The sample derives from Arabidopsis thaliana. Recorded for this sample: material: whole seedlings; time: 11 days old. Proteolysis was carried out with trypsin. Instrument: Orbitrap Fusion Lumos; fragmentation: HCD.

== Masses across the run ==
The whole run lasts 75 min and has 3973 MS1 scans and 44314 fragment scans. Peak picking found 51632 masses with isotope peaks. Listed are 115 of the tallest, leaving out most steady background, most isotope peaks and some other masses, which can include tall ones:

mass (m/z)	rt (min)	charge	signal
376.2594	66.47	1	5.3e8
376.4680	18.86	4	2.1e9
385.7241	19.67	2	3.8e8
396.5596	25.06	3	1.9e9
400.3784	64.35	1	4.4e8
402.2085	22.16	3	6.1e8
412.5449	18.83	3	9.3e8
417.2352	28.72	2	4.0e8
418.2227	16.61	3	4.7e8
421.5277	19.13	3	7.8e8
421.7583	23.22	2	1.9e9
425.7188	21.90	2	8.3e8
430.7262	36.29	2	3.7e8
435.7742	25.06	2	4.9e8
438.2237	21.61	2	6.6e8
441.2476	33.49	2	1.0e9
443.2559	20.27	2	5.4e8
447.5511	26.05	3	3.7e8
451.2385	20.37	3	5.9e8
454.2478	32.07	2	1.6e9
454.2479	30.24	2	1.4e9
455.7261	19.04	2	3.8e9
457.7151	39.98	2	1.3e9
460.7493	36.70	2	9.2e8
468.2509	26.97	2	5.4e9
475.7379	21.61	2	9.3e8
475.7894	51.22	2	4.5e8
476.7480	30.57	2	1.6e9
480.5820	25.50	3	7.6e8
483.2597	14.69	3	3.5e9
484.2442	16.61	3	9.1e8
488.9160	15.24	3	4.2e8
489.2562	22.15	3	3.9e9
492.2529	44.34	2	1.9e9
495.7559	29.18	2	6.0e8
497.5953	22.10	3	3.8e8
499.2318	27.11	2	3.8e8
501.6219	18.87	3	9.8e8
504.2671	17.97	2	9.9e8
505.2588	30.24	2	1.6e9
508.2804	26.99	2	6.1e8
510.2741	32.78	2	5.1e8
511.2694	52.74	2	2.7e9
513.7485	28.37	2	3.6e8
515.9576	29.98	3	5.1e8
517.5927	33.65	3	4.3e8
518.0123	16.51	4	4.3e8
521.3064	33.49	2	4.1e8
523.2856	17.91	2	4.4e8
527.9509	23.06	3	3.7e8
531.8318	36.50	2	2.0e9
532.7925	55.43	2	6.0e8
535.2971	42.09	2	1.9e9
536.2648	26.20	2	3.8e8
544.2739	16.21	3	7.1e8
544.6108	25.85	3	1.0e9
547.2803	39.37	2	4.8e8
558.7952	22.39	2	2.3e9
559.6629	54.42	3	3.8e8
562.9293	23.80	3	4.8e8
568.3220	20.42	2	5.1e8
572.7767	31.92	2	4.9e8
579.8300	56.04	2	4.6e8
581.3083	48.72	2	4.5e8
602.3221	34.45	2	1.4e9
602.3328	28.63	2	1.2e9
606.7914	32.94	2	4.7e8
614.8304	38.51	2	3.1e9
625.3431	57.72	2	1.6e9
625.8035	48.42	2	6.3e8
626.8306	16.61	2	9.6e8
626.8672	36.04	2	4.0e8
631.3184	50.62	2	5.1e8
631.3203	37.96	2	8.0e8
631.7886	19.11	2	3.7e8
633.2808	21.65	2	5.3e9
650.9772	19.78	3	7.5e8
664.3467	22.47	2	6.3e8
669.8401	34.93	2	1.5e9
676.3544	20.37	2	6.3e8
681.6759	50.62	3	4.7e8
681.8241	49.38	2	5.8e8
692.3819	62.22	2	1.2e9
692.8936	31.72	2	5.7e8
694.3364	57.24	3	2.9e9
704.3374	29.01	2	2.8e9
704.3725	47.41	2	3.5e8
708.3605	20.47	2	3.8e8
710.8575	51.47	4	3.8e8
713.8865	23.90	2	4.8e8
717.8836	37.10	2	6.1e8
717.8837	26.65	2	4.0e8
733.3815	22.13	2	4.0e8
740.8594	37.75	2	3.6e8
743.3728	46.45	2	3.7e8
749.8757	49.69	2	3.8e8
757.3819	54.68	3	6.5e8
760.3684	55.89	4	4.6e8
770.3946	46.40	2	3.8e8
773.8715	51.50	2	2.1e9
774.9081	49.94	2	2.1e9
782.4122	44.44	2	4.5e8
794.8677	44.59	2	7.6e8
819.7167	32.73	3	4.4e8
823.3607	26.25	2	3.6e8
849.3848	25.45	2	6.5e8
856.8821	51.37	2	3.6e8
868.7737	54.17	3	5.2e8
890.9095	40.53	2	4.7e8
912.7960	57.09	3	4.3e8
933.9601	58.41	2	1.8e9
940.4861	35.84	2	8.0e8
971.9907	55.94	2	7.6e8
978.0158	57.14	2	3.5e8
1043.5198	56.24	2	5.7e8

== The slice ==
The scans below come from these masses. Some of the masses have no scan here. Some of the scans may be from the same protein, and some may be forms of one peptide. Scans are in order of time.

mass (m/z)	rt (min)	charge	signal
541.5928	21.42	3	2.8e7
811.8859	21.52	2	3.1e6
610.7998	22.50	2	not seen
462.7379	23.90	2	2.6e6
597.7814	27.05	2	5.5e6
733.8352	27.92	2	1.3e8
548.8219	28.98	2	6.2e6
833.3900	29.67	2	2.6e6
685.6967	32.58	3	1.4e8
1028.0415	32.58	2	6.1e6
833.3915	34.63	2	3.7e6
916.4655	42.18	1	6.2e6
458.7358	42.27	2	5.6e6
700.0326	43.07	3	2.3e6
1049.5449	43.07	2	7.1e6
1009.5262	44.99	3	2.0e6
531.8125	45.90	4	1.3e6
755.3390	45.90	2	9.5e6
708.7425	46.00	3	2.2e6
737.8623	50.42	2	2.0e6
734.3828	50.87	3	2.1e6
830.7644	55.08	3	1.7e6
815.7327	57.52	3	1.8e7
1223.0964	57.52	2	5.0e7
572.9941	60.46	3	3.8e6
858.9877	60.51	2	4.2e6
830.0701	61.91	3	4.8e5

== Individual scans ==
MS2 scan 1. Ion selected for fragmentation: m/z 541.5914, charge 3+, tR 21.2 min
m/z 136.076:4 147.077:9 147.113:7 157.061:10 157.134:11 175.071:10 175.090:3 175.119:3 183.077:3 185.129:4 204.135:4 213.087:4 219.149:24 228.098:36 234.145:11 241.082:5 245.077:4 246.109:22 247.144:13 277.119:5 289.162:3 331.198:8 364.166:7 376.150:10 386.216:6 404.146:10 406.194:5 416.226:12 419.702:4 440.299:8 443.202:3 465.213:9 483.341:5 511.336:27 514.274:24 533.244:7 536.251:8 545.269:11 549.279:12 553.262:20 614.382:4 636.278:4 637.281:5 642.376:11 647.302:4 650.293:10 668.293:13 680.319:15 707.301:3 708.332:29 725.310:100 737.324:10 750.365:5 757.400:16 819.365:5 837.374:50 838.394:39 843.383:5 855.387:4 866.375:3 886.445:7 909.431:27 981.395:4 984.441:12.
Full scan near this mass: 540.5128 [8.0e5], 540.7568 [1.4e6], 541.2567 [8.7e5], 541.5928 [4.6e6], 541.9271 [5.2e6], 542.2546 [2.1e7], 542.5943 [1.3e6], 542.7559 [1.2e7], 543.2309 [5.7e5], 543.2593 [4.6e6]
Explained peaks:
  147.11 y1
  204.14 y2
  364.17 y3
  465.21 y4
  536.25 y5
  650.29 y6
  737.32 y7
  866.38 y8
  981.40 y9
  440.30 b4
  511.34 b5
  642.38 b6
  757.40 b7
  886.45 b8
  483.34 a5
  614.38 a6
Call: RGILAMDESNATC(cam)GK
Confidence: almost certain, 99%
Protein: Fructose-bisphosphate aldolase 2, chloroplastic (FBA2, Q944G9)

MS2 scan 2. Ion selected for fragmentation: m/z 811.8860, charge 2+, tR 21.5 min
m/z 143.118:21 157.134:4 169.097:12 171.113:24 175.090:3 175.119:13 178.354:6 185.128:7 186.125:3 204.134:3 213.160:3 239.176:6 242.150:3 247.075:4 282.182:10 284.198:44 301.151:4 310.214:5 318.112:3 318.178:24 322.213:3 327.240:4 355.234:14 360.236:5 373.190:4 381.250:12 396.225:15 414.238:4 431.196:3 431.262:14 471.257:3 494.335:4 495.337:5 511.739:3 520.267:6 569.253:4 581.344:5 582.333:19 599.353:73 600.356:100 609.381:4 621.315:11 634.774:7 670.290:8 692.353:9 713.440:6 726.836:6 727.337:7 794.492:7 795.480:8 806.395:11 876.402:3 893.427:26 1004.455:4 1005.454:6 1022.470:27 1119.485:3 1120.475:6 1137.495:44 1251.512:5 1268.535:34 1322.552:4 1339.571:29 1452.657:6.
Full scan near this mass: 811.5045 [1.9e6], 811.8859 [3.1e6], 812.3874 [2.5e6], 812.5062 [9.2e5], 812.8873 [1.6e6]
Explained peaks:
  175.12 y1
  360.24 y3
  520.27 y4
  621.32 y5
  692.35 y6
  806.40 y7
  893.43 y8
  1022.47 y9
  511.74 y9++
  1137.50 y10
  569.25 y10++
  1268.54 y11
  634.77 y11++
  1339.57 y12
  670.29 y12++
  1452.66 y13
  726.84 y13++
  171.11 b2
  284.20 b3
  355.23 b4
  876.40 y8-NH3
  1004.46 y9-H2O
  1119.49 y10-H2O
  1120.48 y10-NH3
  1251.51 y11-NH3
  1322.55 y12-NH3
  143.12 a2
  327.24 a4
  157.13 int. LA-CO
  185.13 int. LA
  186.13 int. GK
  247.08 int. MD
  318.11 int. AMD
  431.20 int. LAMD
  727.34 y13++ isotope
  1005.45 y9-H2O isotope
Call: GILAMDESNATC(cam)GKR
Confidence: almost certain, 99%
Protein: Fructose-bisphosphate aldolase 2, chloroplastic (FBA2, Q944G9)

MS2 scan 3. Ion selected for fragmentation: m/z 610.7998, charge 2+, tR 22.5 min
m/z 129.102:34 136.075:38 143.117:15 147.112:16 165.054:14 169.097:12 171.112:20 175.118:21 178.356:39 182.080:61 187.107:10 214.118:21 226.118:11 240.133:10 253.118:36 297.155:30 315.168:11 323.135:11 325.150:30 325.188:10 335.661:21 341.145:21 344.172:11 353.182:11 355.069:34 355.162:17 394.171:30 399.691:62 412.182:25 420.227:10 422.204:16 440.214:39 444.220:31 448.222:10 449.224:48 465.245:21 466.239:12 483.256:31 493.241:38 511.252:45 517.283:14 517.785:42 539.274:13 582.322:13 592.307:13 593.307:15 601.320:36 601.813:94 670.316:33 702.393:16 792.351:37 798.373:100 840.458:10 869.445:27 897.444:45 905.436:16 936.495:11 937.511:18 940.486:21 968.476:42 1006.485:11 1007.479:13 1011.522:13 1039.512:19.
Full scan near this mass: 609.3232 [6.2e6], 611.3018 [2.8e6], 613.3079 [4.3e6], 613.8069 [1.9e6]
Explained peaks:
  182.08 y1
  253.12 y2
  444.22 b4
  670.32 b6
  335.66 b6++
  798.37 b7
  399.69 b7++
  897.44 b8
  449.22 b8++
  968.48 b9
  1039.51 b10
  440.21 b8-H2O++
  511.25 b10-H2O++
  869.45 a8
  940.49 a9
  1011.52 a10
  355.16 int. PEQ
  136.08 Y immonium
Call: DRATPEQVAAY
Confidence: almost certain, 99%
Protein: Fructose-bisphosphate aldolase 2, chloroplastic (FBA2, Q944G9)

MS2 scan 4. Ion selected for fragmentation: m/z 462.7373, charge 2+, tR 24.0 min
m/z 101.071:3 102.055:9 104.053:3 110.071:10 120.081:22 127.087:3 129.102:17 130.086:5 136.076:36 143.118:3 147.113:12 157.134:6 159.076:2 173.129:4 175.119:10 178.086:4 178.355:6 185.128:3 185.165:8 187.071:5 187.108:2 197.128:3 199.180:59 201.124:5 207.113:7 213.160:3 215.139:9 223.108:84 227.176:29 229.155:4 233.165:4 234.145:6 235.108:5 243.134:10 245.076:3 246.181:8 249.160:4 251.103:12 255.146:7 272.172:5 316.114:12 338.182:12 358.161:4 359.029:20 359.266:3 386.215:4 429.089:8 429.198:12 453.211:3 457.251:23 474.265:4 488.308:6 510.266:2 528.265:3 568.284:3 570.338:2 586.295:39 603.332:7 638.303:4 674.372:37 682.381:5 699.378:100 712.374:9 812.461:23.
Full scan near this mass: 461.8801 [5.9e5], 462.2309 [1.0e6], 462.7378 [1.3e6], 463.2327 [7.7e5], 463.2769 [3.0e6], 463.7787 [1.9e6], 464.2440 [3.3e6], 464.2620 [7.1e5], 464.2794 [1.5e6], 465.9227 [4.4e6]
Explained peaks:
  147.11 y1
  246.18 y2
  359.27 y3
  488.31 y4
  603.33 y5
  674.37 y6
  251.10 b2
  129.10 y1-H2O
  130.09 y1-NH3
  229.16 y2-NH3
  223.11 a2
  316.11 int. ADE
  358.16 int. DEL
  429.20 int. ADEL
  102.06 E immonium
  136.08 Y immonium
Call: SYADELVK
Confidence: highly likely, 95%
Protein: Fructose-bisphosphate aldolase 2, chloroplastic (FBA2, Q944G9)

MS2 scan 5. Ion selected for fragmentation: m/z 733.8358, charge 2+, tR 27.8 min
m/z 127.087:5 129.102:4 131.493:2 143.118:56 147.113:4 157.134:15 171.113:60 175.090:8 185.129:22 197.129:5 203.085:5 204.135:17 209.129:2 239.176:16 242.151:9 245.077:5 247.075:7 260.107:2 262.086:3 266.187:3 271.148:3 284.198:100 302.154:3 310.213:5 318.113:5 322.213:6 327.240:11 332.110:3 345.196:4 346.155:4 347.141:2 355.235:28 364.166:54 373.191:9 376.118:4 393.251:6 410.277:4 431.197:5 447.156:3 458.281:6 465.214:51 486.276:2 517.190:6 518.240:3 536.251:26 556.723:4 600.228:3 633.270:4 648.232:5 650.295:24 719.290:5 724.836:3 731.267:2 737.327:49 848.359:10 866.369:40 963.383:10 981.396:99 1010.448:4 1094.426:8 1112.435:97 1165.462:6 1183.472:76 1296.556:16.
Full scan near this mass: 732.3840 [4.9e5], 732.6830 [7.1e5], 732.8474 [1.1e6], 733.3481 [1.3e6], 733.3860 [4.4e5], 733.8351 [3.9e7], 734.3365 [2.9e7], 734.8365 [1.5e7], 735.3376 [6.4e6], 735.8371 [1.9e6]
Compared with scan 1, the neutral mass is about 156.10 Da lighter. The peaks in common include scan 1's y2, y3, y4, y5, y6, y7, y8 and y9. Shifted by that mass: scan 1's b4 to 284.20 (b3 here), b5 to 355.24 (b4 here), b6 to 486.28 (b5 here).
Explained peaks:
  147.11 y1
  204.14 y2
  364.17 y3
  465.21 y4
  536.25 y5
  650.30 y6
  737.33 y7
  866.37 y8
  981.40 y9
  1112.44 y10
  556.72 y10++
  1183.47 y11
  1296.56 y12
  171.11 b2
  284.20 b3
  355.24 b4
  486.28 b5
  129.10 y1-H2O
  346.16 y3-H2O
  347.14 y3-NH3
  518.24 y5-H2O
  633.27 y6-NH3
  848.36 y8-H2O
  963.38 y9-H2O
  1094.43 y10-H2O
  1165.46 y11-H2O
  266.19 b3-H2O
  143.12 a2
  327.24 a4
  458.28 a5
  724.84 p-H2O++
  157.13 int. LA-CO
  175.09 int. AM-CO
  185.13 int. LA
  203.09 int. AM
  245.08 int. DE
  247.08 int. MD
  262.09 int. TC(cam)
  318.11 int. AMD
  332.11 int. DES
  376.12 int. MDE
  431.20 int. LAMD
  447.16 int. AMDE
Call: GILAMDESNATC(cam)GK
Confidence: almost certain, 99%
Protein: Fructose-bisphosphate aldolase 2, chloroplastic (FBA2, Q944G9)

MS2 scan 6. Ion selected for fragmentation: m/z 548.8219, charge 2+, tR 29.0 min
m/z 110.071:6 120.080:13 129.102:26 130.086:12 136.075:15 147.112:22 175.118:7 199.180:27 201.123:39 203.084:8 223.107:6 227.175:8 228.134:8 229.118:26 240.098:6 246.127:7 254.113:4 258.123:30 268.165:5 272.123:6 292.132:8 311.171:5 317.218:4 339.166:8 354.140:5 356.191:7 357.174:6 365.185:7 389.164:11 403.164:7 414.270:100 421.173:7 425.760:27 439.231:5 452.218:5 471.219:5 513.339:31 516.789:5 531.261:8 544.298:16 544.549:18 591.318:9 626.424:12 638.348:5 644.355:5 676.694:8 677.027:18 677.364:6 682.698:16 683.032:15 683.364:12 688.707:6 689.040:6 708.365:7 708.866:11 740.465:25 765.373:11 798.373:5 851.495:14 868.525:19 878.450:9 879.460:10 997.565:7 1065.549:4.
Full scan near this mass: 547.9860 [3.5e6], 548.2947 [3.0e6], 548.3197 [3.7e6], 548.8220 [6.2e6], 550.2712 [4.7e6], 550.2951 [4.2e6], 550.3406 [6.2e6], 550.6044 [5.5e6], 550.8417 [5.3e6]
Explained peaks:
  147.11 y1
  317.22 y3
  414.27 y4
  513.34 y5
  626.42 y6
  740.47 y7
  868.53 y8
  997.57 y9
  229.12 b2
  357.17 b3
  471.22 b4
  129.10 y1-H2O
  130.09 y1-NH3
  851.50 y8-NH3
  339.17 b3-H2O
  201.12 a2
  228.13 int. NI
  268.17 int. PGI
  356.19 int. QNI
Call: VEQNIVPGIK
Confidence: almost certain, 99%
Protein: Fructose-bisphosphate aldolase 2, chloroplastic (FBA2, Q944G9) (or a close relative)

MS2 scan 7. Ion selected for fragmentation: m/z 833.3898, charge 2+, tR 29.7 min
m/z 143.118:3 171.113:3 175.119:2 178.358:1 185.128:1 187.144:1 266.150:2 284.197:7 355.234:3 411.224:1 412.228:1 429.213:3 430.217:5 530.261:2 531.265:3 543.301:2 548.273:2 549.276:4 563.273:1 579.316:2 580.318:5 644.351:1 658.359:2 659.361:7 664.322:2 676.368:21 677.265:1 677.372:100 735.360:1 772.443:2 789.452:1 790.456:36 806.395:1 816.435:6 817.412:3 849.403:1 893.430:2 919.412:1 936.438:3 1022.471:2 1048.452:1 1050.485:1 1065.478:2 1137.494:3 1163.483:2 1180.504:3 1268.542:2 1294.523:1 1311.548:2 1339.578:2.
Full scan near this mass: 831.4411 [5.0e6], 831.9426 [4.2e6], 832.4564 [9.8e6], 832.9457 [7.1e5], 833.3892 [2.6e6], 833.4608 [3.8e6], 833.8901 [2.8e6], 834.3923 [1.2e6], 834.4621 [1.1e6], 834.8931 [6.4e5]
Explained peaks:
  175.12 y1
  563.27 y4
  664.32 y5
  735.36 y6
  849.40 y7
  936.44 y8
  1065.48 y9
  1180.50 y10
  1311.55 y11
  171.11 b2
  284.20 b3
  355.23 b4
  919.41 y8-NH3
  1048.45 y9-NH3
  1163.48 y10-NH3
  1294.52 y11-NH3
  143.12 a2
Call: GILAMDESNATC(cam)GK(carb)R
Confidence: about even, 40%
Protein: Fructose-bisphosphate aldolase 2, chloroplastic (FBA2, Q944G9), if the peptide is right

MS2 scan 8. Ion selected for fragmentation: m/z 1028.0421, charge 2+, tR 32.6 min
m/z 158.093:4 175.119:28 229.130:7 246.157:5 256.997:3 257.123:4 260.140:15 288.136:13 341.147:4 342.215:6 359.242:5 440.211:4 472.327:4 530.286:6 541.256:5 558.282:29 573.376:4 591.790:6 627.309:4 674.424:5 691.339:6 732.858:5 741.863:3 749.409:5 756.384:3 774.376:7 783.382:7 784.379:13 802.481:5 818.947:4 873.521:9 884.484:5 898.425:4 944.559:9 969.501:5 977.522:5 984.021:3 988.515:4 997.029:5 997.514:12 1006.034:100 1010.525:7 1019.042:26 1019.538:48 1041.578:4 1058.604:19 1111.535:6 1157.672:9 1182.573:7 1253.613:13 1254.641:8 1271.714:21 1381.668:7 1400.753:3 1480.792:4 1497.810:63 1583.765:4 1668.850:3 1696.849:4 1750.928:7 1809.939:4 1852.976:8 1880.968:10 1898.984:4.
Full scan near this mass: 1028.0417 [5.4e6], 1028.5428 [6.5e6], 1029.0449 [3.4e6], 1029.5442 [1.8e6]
Explained peaks:
  175.12 y1
  246.16 y2
  359.24 y3
  472.33 y4
  573.38 y5
  674.42 y6
  802.48 y7
  873.52 y8
  944.56 y9
  1058.60 y10
  1157.67 y11
  1271.71 y12
  1400.75 y13
  1497.81 y14
  749.41 y14++
  884.48 y17++
  977.52 y18++
  288.14 b2
  558.28 b5
  784.38 b7
  898.43 b8
  1111.54 b10
  1182.57 b11
  591.79 b11++
  1253.61 b12
  627.31 b12++
  1381.67 b13
  691.34 b13++
  741.86 b14++
  1583.77 b15
  1696.85 b16
  1809.94 b17
  1880.97 b18
  158.09 y1-NH3
  229.13 y2-NH3
  342.22 y3-NH3
  1041.58 y10-NH3
  1480.79 y14-NH3
  818.95 y15-NH3++
  1750.93 y17-NH3
  541.26 b5-NH3
  732.86 b14-H2O++
  783.38 b15-H2O++
  260.14 a2
  530.29 a5
  756.38 a7
  1668.85 a16
  1852.98 a18
  1019.04 p-H2O++
  1019.54 p-NH3++
  341.15 int. PEN
Call: TWGGRPENVNAAQTTLLAR
Confidence: almost certain, 99%
Protein: Fructose-bisphosphate aldolase 2, chloroplastic (FBA2, Q944G9)

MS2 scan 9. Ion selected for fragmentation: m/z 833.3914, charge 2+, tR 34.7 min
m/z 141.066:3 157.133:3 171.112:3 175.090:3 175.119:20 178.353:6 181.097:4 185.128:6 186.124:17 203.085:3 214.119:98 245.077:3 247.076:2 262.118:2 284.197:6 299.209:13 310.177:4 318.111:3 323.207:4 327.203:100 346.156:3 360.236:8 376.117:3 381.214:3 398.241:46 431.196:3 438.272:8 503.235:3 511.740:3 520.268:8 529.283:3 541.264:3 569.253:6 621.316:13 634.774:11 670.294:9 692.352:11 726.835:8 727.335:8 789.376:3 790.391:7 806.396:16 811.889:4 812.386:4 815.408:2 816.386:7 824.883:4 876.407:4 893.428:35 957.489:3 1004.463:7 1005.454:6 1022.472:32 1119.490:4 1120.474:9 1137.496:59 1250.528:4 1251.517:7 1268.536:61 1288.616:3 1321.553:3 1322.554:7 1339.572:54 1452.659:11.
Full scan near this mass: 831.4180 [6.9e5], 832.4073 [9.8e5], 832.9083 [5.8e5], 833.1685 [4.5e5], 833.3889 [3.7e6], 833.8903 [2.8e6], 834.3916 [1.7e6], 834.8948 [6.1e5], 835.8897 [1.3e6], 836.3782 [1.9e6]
Relative to scan 2, this peptide measures about 43.01 Da heavier. The peaks in common include scan 2's y10, y10++, y11, y11++, y12, y12++, y13 and y13++. Shifted by that mass: scan 2's b2 to 214.12, b3 to 327.20, b4 to 398.24.
Explained peaks:
  175.12 y1
  360.24 y3
  520.27 y4
  621.32 y5
  692.35 y6
  806.40 y7
  893.43 y8
  1022.47 y9
  511.74 y9++
  1137.50 y10
  569.25 y10++
  1268.54 y11
  634.77 y11++
  1339.57 y12
  670.29 y12++
  1452.66 y13
  726.84 y13++
  214.12 b2
  327.20 b3
  398.24 b4
  529.28 b5
  789.38 y7-NH3
  876.41 y8-NH3
  1004.46 y9-H2O
  1005.45 y9-NH3
  1119.49 y10-H2O
  1120.47 y10-NH3
  1250.53 y11-H2O
  1251.52 y11-NH3
  1322.55 y12-NH3
  186.12 a2
  299.21 a3
  824.88 p-NH3++
  157.13 int. LA-CO
  175.09 int. AM-CO
  185.13 int. LA
  203.09 int. AM
  245.08 int. DE
  247.08 int. MD
  318.11 int. AMD
  346.16 int. C(cam)GK
  376.12 int. MDE
  431.20 int. LAMD
  727.34 y13++ isotope
Call: (carb)-GILAMDESNATC(cam)GKR
Confidence: highly likely, 85%
Protein: Fructose-bisphosphate aldolase 2, chloroplastic (FBA2, Q944G9)

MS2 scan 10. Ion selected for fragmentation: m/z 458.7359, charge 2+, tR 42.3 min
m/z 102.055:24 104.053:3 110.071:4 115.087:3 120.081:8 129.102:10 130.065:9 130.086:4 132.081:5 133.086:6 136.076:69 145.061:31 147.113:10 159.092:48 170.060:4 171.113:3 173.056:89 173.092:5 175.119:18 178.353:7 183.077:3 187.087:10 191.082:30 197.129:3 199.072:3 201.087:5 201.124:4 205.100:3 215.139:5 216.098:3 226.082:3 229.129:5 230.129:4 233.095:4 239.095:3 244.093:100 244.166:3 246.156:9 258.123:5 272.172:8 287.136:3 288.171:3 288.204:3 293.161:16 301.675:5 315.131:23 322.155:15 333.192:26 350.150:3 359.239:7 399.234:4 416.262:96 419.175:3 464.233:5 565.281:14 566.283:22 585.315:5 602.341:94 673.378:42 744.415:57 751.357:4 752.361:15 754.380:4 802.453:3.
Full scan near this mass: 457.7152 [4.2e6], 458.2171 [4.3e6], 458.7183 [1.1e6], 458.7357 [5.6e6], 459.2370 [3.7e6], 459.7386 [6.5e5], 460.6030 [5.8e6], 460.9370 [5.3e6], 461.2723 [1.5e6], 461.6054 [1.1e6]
Explained peaks:
  175.12 y1
  246.16 y2
  359.24 y3
  416.26 y4
  602.34 y5
  301.68 y5++
  673.38 y6
  744.42 y7
  173.06 b1
  244.09 b2
  315.13 b3
  229.13 y2-NH3
  399.23 y4-NH3
  585.32 y5-NH3
  293.16 y5-NH3++
  226.08 b2-H2O
  145.06 a1
  216.10 a2
  287.14 a3
  171.11 int. GL
  230.13 int. AW-CO
  258.12 int. AW
  102.06 E immonium
  159.09 W immonium
Call: (carb)-EAAWGLAR
Confidence: highly likely, 90%
Protein: Fructose-bisphosphate aldolase 2, chloroplastic (FBA2, Q944G9) (or a close relative)

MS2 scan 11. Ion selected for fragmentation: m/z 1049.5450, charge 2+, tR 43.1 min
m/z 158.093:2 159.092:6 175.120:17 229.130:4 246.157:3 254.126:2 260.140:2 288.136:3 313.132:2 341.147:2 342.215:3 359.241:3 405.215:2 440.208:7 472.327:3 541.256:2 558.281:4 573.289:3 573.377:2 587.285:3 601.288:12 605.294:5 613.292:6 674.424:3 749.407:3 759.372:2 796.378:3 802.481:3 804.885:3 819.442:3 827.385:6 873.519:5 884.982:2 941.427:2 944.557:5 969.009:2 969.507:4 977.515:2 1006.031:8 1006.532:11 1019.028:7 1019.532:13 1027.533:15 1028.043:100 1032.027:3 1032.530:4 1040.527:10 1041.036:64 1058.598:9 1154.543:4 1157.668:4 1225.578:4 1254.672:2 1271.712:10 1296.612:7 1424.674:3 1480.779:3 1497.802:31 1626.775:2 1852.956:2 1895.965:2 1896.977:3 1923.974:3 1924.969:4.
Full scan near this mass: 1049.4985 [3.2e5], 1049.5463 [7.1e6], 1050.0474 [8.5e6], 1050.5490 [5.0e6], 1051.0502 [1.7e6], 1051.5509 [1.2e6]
Against scan 8, the neutral mass is about 43.01 Da heavier. Shared peaks include that scan's y8, y9, y10, y11, y12, y14, y14++ and y18++. Moved by the same mass: scan 8's b5 to 601.29, b7 to 827.39, b8 to 941.43, b10 to 1154.54, b11 to 1225.58.
Explained peaks:
  175.12 y1
  246.16 y2
  359.24 y3
  472.33 y4
  573.38 y5
  674.42 y6
  802.48 y7
  873.52 y8
  944.56 y9
  1058.60 y10
  1157.67 y11
  1271.71 y12
  1497.80 y14
  749.41 y14++
  977.52 y18++
  601.29 b5
  827.39 b7
  941.43 b8
  1154.54 b10
  1225.58 b11
  613.29 b11++
  1296.61 b12
  1424.67 b13
  1626.78 b15
  1923.97 b18
  158.09 y1-NH3
  229.13 y2-NH3
  342.22 y3-NH3
  1480.78 y14-NH3
  969.01 y18-NH3++
  313.13 b2-H2O
  804.89 b15-H2O++
  573.29 a5
  1041.04 p-NH3++
  341.15 int. PEN
  159.09 W immonium
  969.51 y18-NH3++ isotope
  1924.97 b18 isotope
Call: (carb)-TWGGRPENVNAAQTTLLAR
Confidence: highly likely, 90%
Protein: Fructose-bisphosphate aldolase 2, chloroplastic (FBA2, Q944G9)

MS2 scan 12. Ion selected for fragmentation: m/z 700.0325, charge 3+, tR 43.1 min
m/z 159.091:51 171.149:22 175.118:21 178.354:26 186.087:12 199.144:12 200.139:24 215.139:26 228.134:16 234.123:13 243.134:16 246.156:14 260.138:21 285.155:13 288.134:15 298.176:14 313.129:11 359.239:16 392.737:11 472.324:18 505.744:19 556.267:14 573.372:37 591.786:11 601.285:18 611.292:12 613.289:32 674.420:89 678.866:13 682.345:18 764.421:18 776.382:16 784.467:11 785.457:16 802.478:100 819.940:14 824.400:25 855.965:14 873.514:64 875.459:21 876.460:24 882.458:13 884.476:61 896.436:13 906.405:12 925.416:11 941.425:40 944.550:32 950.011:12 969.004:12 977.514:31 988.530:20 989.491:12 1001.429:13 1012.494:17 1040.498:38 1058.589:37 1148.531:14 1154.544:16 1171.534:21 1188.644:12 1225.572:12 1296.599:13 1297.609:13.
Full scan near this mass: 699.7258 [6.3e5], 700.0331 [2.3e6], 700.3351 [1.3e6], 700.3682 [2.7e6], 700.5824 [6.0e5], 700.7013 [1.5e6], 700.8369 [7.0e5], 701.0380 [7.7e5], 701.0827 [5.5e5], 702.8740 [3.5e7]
The same neutral mass as scan 11, in a different charge state and at about the same time. Recurring here: that scan's y4, y5, y6, y7, y8, y9, y10 and y18++.
Explained peaks:
  175.12 y1
  246.16 y2
  359.24 y3
  472.32 y4
  573.37 y5
  674.42 y6
  802.48 y7
  873.51 y8
  944.55 y9
  1058.59 y10
  855.97 y16++
  884.48 y17++
  977.51 y18++
  601.29 b5
  941.43 b8
  1040.50 b9
  1154.54 b10
  1225.57 b11
  613.29 b11++
  1296.60 b12
  784.47 y7-H2O
  785.46 y7-NH3
  392.74 y7-H2O++
  969.00 y18-NH3++
  313.13 b2-H2O
  1012.49 a9
  186.09 int. NA
  215.14 int. TL
  285.16 int. VNA
  159.09 W immonium
  1297.61 b12 isotope
Call: (carb)-TWGGRPENVNAAQTTLLAR
Confidence: highly likely, 85%
Protein: Fructose-bisphosphate aldolase 2, chloroplastic (FBA2, Q944G9)

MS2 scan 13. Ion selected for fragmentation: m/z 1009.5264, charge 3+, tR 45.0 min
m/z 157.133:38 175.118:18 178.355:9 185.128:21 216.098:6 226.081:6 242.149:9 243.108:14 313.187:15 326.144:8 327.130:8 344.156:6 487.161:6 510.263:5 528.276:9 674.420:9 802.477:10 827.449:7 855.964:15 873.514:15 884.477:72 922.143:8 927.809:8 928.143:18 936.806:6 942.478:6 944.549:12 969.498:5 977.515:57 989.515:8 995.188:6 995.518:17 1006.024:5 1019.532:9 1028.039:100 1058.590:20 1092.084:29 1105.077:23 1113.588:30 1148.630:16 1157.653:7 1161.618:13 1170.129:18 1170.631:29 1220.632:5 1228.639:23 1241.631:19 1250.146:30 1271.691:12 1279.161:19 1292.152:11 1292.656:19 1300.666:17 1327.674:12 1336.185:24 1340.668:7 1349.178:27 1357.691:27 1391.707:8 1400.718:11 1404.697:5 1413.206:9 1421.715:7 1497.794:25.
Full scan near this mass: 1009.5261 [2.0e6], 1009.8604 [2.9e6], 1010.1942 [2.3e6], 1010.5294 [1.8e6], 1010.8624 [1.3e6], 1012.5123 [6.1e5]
Relative to scan 12, this peptide measures about 928.48 Da heavier. The peaks in common include scan 12's y6, y7, y8, y9, y10, y16++, y17++ and y18++.
Explained peaks:
  175.12 y1
  674.42 y6
  802.48 y7
  873.51 y8
  944.55 y9
  1058.59 y10
  1157.65 y11
  1497.79 y14
  827.45 y15++
  855.96 y16++
  884.48 y17++
  977.52 y18++
  1028.04 y19++
  1113.59 y20++
  1170.13 y21++
  1250.15 y22++
  1300.67 y23++
  1357.69 y24++
  1421.72 y25++
  185.13 b2
  313.19 b3
  528.28 b5
  1019.53 y19-NH3++
  1105.08 y20-NH3++
  1161.62 y21-NH3++
  1292.15 y23-NH3++
  1349.18 y24-NH3++
  1413.21 y25-NH3++
  510.26 b5-H2O
  157.13 a2
  216.10 int. NT
  242.15 int. LQ
  243.11 int. QN
  326.14 int. QNT-H2O
  344.16 int. QNT
  1170.63 y21++ isotope
  1292.66 y23-NH3++ isotope
Call: ALQNTC(cam)LK(carb)TWGGRPENVNAAQTTLLAR
Confidence: highly likely, 90%
Protein: Fructose-bisphosphate aldolase 2, chloroplastic (FBA2, Q944G9)

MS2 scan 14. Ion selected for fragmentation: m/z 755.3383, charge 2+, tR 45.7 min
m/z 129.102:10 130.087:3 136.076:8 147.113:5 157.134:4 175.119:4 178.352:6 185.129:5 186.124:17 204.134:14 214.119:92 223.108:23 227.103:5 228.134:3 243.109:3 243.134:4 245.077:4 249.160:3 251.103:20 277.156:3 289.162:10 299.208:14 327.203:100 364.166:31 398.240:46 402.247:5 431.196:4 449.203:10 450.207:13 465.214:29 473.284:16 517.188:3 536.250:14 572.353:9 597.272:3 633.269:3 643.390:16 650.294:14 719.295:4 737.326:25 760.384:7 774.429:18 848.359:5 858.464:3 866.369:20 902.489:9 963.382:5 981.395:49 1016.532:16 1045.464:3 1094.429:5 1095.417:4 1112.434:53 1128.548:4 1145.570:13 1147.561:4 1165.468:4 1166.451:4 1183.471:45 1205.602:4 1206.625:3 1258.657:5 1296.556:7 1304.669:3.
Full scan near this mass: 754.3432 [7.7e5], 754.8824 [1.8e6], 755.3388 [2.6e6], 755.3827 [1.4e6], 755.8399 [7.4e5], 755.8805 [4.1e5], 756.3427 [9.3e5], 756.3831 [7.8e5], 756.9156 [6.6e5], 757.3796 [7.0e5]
Against scan 5, the neutral mass is about 43.01 Da heavier. Recurring here: that scan's y5, y6, y7, y8, y9, y10, y11 and y12. Moved by the same mass: that scan's b2 to 214.12, b3 to 327.20, b4 to 398.24.
Explained peaks:
  147.11 y1
  204.13 y2
  364.17 y3
  465.21 y4
  536.25 y5
  650.29 y6
  737.33 y7
  866.37 y8
  981.40 y9
  1112.43 y10
  1183.47 y11
  1296.56 y12
  214.12 b2
  327.20 b3
  398.24 b4
  1045.46 b10
  129.10 y1-H2O
  130.09 y1-NH3
  633.27 y6-NH3
  848.36 y8-H2O
  963.38 y9-H2O
  1094.43 y10-H2O
  1095.42 y10-NH3
  1165.47 y11-H2O
  1166.45 y11-NH3
  186.12 a2
  299.21 a3
  157.13 int. LA-CO
  185.13 int. LA
  245.08 int. DE
  431.20 int. LAMD
Call: (carb)-GILAMDESNATC(cam)GK
Confidence: highly likely, 90%
Protein: Fructose-bisphosphate aldolase 2, chloroplastic (FBA2, Q944G9)

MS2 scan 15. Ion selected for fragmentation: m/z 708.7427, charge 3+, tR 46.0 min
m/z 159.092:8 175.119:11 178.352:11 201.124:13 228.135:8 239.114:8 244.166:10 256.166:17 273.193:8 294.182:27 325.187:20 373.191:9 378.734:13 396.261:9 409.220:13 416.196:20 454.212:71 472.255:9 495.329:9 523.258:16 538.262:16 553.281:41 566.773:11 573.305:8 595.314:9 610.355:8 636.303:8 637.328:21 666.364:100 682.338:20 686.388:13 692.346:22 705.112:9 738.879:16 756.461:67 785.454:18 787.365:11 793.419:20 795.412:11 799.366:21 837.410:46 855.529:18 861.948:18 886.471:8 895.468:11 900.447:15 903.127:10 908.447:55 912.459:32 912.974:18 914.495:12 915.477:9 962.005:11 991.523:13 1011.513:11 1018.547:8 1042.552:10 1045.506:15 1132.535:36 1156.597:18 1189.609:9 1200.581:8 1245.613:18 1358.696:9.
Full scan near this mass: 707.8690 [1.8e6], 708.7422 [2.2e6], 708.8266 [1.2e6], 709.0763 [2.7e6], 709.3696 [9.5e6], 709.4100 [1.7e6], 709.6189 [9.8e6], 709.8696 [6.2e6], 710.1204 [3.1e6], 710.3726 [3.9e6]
Explained peaks:
  756.46 y7
  378.73 y7++
  855.53 y8
  573.31 b5
  686.39 b6
  785.45 b7
  914.50 b8
  1042.55 b9
  1156.60 b10
Call: KMVDVLVEQNIVPGIKVDK
Confidence: highly likely, 90%
Protein: Fructose-bisphosphate aldolase 2, chloroplastic (FBA2, Q944G9) (or a close relative)

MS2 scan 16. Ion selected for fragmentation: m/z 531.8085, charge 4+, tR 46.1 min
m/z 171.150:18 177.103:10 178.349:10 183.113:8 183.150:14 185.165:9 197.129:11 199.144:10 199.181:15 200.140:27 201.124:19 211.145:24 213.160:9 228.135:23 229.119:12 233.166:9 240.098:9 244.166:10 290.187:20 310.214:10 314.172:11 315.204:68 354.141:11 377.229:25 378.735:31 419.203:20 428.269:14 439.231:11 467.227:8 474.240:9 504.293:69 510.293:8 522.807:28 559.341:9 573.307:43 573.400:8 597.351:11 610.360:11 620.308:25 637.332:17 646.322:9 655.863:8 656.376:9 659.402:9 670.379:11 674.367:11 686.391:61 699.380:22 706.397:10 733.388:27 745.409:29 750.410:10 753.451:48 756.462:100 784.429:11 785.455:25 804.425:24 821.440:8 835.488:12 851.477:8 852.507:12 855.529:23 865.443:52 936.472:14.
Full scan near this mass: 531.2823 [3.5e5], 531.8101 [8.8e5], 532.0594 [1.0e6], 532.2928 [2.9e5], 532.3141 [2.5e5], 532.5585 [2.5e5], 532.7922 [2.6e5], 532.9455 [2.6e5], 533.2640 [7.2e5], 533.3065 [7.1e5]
The same neutral mass as scan 15, in a different charge state and at about the same time. The peaks in common include that scan's b5, b6, b7, y7, y7++ and y8.
Explained peaks:
  659.40 y6
  756.46 y7
  378.74 y7++
  855.53 y8
  428.27 y8++
  670.38 y12++
  474.24 b4
  573.31 b5
  686.39 b6
  785.46 b7
  597.35 y11-NH3++
  310.21 int. IVP
  314.17 int. VDV
  610.36 int. PGIKVD
Call: KMVDVLVEQNIVPGIKVDK
Confidence: highly likely, 90%
Protein: Fructose-bisphosphate aldolase 2, chloroplastic (FBA2, Q944G9) (or a close relative)

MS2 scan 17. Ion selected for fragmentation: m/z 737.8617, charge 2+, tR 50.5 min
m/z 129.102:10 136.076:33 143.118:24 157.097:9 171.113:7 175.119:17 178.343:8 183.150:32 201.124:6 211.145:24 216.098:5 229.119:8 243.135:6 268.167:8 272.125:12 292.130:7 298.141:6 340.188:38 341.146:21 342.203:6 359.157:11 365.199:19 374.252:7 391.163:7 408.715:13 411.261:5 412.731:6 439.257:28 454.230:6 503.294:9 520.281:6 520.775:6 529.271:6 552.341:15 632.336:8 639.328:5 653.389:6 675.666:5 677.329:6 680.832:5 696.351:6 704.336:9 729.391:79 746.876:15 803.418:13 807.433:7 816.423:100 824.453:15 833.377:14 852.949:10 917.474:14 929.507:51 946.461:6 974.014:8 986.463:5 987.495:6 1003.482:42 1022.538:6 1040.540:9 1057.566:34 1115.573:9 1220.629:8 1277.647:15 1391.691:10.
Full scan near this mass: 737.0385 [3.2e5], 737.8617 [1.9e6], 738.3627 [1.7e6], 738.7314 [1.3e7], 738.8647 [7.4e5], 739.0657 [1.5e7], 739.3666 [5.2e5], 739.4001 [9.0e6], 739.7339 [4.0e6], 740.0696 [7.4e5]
Explained peaks:
  175.12 y1
  704.34 y6
  833.38 y7
  946.46 y8
  1003.48 y9
  157.10 b1
  272.13 b2
  359.16 b3
  341.15 b3-H2O
  454.23 b4-H2O
  129.10 a1
Call: (carb)-LDSIGLENTEANR
Confidence: highly likely, 85%
Protein: Fructose-bisphosphate aldolase 2, chloroplastic (FBA2, Q944G9)

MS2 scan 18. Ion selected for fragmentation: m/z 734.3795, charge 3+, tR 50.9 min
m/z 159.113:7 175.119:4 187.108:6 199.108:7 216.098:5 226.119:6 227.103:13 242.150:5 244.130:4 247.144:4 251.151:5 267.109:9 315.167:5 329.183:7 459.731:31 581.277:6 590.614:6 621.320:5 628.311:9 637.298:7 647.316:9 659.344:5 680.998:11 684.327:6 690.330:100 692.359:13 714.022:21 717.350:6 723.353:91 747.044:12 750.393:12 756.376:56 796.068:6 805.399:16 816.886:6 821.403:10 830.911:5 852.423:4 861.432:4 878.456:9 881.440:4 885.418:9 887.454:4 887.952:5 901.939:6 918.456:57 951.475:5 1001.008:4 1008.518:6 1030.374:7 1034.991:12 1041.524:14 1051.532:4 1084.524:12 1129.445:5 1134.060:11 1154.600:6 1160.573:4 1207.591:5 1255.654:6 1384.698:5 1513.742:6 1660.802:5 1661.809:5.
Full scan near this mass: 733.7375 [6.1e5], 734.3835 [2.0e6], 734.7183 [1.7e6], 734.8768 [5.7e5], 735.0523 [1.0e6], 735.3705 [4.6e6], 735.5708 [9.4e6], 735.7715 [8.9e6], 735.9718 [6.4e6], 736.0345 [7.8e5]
Explained peaks:
  750.39 y7
  878.46 y8
  1041.52 y9
  1154.60 y10
  1255.65 y11
  1384.70 y12
  1513.74 y13
  1660.80 y14
  830.91 y14++
  887.45 y15++
  1051.53 y19++
  187.11 b2
  244.13 b3
  315.17 b4
  861.43 y8-NH3
  226.12 b3-H2O
  159.11 a2
  887.95 y15++ isotope
  1661.81 y14 isotope
Call: VSGAILFEETLYQSTTEGKK
Confidence: highly likely, 90%
Protein: Fructose-bisphosphate aldolase 2, chloroplastic (FBA2, Q944G9)

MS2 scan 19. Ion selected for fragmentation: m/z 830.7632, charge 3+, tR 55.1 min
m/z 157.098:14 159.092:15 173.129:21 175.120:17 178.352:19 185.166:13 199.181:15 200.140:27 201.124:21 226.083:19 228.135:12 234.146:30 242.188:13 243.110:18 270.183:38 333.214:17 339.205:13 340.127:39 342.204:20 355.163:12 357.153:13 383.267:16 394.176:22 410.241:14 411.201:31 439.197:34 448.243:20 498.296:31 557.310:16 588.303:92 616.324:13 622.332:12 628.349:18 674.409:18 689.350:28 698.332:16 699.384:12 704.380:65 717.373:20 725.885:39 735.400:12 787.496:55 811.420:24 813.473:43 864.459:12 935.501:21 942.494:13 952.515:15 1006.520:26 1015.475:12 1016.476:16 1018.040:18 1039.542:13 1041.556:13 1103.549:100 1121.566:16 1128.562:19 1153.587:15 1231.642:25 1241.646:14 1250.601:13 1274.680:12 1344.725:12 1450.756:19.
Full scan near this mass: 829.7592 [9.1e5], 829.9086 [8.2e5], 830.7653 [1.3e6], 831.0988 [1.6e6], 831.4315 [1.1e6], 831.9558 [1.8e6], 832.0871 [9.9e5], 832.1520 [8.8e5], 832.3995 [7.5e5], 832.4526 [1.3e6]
Explained peaks:
  234.15 y2
  588.30 y6
  689.35 y7
  1103.55 y11
  1231.64 y12
  616.32 y12++
  1344.73 y13
  952.52 y18++
  1018.04 y19++
  243.11 b2
  357.15 b3
  226.08 b2-NH3
  340.13 b3-NH3
  439.20 b4-NH3
  1015.48 b9-H2O
  1128.56 b10-H2O
  1241.65 b11-H2O
  355.16 int. PGAE
Call: QNNVMFEGILLKPSMVTPGAESK
Confidence: highly likely, 90%
Protein: Fructose-bisphosphate aldolase 2, chloroplastic (FBA2, Q944G9)

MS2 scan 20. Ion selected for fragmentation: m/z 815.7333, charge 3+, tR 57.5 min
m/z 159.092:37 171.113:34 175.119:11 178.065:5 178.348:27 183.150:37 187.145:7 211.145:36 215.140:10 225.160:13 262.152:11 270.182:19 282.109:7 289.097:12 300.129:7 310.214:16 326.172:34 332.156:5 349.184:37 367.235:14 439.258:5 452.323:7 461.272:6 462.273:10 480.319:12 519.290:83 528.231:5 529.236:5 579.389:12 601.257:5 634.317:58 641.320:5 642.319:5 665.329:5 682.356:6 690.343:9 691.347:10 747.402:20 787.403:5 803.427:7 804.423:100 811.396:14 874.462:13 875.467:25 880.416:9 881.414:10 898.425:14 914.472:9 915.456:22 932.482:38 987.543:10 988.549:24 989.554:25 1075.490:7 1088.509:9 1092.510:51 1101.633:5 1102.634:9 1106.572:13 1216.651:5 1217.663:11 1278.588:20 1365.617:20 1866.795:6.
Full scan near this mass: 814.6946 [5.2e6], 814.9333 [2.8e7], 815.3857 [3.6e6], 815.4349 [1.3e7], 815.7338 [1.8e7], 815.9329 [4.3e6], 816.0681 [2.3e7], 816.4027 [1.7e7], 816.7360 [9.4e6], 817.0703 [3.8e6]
Explained peaks:
  175.12 y1
  262.15 y2
  349.18 y3
  462.27 y4
  519.29 y5
  634.32 y6
  747.40 y7
  804.42 y8
  932.48 y9
  1092.51 y10
  1278.59 y11
  1365.62 y12
  1866.80 y17
  1088.51 y20++
  171.11 b2
  270.18 b3
  367.24 b4
  480.32 b5
  579.39 b6
  332.16 y3-NH3
  787.40 y8-NH3
  914.47 y9-H2O
  915.46 y9-NH3
  1075.49 y10-NH3
  452.32 a5
  183.15 int. PL-CO
  211.15 int. PL
  289.10 int. C(cam)Q
  310.21 int. LVP
  159.09 W immonium
Call: GLVPLVGSNNESWC(cam)QGLDGLSSR
Confidence: almost certain, 99%
Protein: Fructose-bisphosphate aldolase 2, chloroplastic (FBA2, Q944G9)
Probably co-isolated: DSPLDIIAINDTGGVK (2+, m/z 814.43): y5 461.27, b5 528.23, b6 641.32, y7 690.34, y8 803.43, y9 874.46, y10 987.54

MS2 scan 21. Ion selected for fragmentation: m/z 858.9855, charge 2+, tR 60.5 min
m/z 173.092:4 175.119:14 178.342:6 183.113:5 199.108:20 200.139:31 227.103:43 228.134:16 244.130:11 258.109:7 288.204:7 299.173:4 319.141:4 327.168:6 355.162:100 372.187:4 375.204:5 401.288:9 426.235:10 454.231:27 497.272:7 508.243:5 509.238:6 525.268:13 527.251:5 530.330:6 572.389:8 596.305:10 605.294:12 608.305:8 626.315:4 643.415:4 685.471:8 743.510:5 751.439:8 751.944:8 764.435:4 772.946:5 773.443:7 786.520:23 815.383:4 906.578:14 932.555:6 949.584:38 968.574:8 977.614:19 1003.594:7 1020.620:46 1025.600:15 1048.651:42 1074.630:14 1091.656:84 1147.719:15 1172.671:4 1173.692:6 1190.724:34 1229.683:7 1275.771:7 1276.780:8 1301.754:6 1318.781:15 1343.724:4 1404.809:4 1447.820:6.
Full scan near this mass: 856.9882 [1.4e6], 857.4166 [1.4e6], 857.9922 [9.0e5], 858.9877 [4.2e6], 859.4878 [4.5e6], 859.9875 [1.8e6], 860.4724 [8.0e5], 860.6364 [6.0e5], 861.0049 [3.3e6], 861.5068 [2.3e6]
Explained peaks:
  175.12 y1
  288.20 y2
  401.29 y3
  572.39 y4
  685.47 y5
  786.52 y6
  949.58 y7
  1020.62 y8
  1091.66 y9
  1190.72 y10
  1318.78 y11
  1447.82 y12
  772.95 y13++
  173.09 b2
  527.25 b5
  626.32 b6
  932.56 y7-NH3
  1003.59 y8-NH3
  1074.63 y9-NH3
  1173.69 y10-NH3
  1301.75 y11-NH3
  764.44 y13-NH3++
  509.24 b5-H2O
  608.31 b6-H2O
  199.11 int. TP
  200.14 int. QV-CO
  227.10 int. PE
  228.13 int. QV
  258.11 int. EQ
  299.17 int. QVA
  355.16 int. PEQ
  454.23 int. PEQV
  525.27 int. PEQVA
  596.31 int. PEQVAA
  773.44 y13++ isotope
Call: ATPEQVAAYTLK(carb)LLR
Confidence: highly likely, 90%
Protein: Fructose-bisphosphate aldolase 2, chloroplastic (FBA2, Q944G9)

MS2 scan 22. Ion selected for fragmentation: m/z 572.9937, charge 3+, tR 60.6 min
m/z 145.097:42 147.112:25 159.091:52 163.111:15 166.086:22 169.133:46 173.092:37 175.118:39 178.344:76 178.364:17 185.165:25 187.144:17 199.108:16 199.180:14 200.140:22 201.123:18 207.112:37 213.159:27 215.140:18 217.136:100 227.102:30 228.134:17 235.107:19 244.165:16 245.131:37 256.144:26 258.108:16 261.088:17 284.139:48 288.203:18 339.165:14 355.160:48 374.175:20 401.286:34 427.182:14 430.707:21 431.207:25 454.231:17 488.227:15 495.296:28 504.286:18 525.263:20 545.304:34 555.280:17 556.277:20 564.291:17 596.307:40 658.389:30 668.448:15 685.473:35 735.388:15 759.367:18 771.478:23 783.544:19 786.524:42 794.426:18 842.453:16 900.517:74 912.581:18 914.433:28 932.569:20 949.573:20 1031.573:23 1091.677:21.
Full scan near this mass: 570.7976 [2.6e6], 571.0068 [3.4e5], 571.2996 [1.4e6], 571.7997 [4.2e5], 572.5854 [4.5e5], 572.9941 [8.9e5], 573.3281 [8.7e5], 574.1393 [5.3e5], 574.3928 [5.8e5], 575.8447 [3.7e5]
The same neutral mass as scan 21, at another charge and at about the same time. The peaks in common include that scan's b2, y1, y2, y3, y5, y6, y7 and y9.
Explained peaks:
  175.12 y1
  288.20 y2
  401.29 y3
  685.47 y5
  786.52 y6
  949.57 y7
  1091.68 y9
  173.09 b2
  668.45 y5-NH3
  932.57 y7-NH3
  914.43 b9-NH3
  145.10 a2
  355.16 int. PEQ
  454.23 int. PEQV
  525.26 int. PEQVA
  596.31 int. PEQVAA
Call: ATPEQVAAYTLK(carb)LLR
Confidence: highly likely, 90%
Protein: Fructose-bisphosphate aldolase 2, chloroplastic (FBA2, Q944G9)

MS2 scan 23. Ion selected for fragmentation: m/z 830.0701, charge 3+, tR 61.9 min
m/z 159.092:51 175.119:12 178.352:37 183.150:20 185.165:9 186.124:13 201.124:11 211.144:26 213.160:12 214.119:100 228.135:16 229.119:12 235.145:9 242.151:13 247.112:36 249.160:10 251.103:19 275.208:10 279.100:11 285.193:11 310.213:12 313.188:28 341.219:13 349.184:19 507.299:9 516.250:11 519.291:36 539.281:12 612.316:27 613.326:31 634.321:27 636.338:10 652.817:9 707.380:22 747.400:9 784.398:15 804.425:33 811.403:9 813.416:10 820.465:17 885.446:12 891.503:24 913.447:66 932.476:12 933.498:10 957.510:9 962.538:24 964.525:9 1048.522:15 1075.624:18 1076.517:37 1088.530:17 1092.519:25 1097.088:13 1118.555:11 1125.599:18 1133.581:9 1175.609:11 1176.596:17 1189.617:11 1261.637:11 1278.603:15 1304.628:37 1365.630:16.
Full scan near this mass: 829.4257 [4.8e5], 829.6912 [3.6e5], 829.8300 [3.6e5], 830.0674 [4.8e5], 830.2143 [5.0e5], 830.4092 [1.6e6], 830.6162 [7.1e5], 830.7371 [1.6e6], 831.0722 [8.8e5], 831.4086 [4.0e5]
Compared with scan 20, the neutral mass is about 43.01 Da heavier. Shared peaks include that scan's y6, y7, y8, y9, y10, y11, y12 and y20++. Shifted by that mass: that scan's b2 to 214.12, b3 to 313.19.
Explained peaks:
  175.12 y1
  349.18 y3
  519.29 y5
  634.32 y6
  747.40 y7
  804.43 y8
  932.48 y9
  1092.52 y10
  1278.60 y11
  1365.63 y12
  1088.53 y20++
  214.12 b2
  313.19 b3
  186.12 a2
  285.19 a3
  310.21 int. LVP
  159.09 W immonium
Call: (carb)-GLVPLVGSNNESWC(cam)QGLDGLSSR
Confidence: highly likely, 85%
Protein: Fructose-bisphosphate aldolase 2, chloroplastic (FBA2, Q944G9)

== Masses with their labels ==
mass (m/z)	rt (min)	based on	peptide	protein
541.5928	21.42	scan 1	RGILAMDESNATC(cam)GK	FBA2
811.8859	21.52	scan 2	GILAMDESNATC(cam)GKR	FBA2
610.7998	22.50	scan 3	DRATPEQVAAY	FBA2
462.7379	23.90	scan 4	SYADELVK	FBA2
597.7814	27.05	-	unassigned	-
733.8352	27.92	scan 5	GILAMDESNATC(cam)GK	FBA2
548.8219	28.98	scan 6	VEQNIVPGIK	FBA2 (or a close relative)
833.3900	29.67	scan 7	GILAMDESNATC(cam)GK(carb)R (only a guess)	FBA2, if the peptide is right
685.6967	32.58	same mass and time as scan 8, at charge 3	TWGGRPENVNAAQTTLLAR	FBA2
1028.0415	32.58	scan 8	TWGGRPENVNAAQTTLLAR	FBA2
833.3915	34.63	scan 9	(carb)-GILAMDESNATC(cam)GKR	FBA2
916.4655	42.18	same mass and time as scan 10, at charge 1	(carb)-EAAWGLAR	FBA2 (or a close relative)
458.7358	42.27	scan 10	(carb)-EAAWGLAR	FBA2 (or a close relative)
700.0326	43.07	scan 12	(carb)-TWGGRPENVNAAQTTLLAR	FBA2
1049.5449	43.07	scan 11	(carb)-TWGGRPENVNAAQTTLLAR	FBA2
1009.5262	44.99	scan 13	ALQNTC(cam)LK(carb)TWGGRPENVNAAQTTLLAR	FBA2
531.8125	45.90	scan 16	KMVDVLVEQNIVPGIKVDK	FBA2 (or a close relative)
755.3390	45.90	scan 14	(carb)-GILAMDESNATC(cam)GK	FBA2
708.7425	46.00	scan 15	KMVDVLVEQNIVPGIKVDK	FBA2 (or a close relative)
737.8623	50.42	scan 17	(carb)-LDSIGLENTEANR	FBA2
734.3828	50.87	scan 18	VSGAILFEETLYQSTTEGKK	FBA2
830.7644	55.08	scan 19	QNNVMFEGILLKPSMVTPGAESK	FBA2
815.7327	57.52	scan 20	GLVPLVGSNNESWC(cam)QGLDGLSSR	FBA2
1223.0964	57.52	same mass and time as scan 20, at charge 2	GLVPLVGSNNESWC(cam)QGLDGLSSR	FBA2
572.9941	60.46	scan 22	ATPEQVAAYTLK(carb)LLR	FBA2
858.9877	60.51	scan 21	ATPEQVAAYTLK(carb)LLR	FBA2
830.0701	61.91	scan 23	(carb)-GLVPLVGSNNESWC(cam)QGLDGLSSR	FBA2

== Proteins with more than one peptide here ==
- Scans 1, 2, 3, 4, 5, 6, 8, 9, 10, 11, 12, 13, 14, 15, 16, 17, 18, 19, 20, 21, 22 and 23: 15 peptides of Fructose-bisphosphate aldolase 2, chloroplastic (FBA2, Q944G9). These scans cover residues 50-57, 67-95, 112-172, 203-210, 256-295 and 340-366 of its 398 residues. 3 of the peptides could also come from a close relative. Scan 7 may belong here too.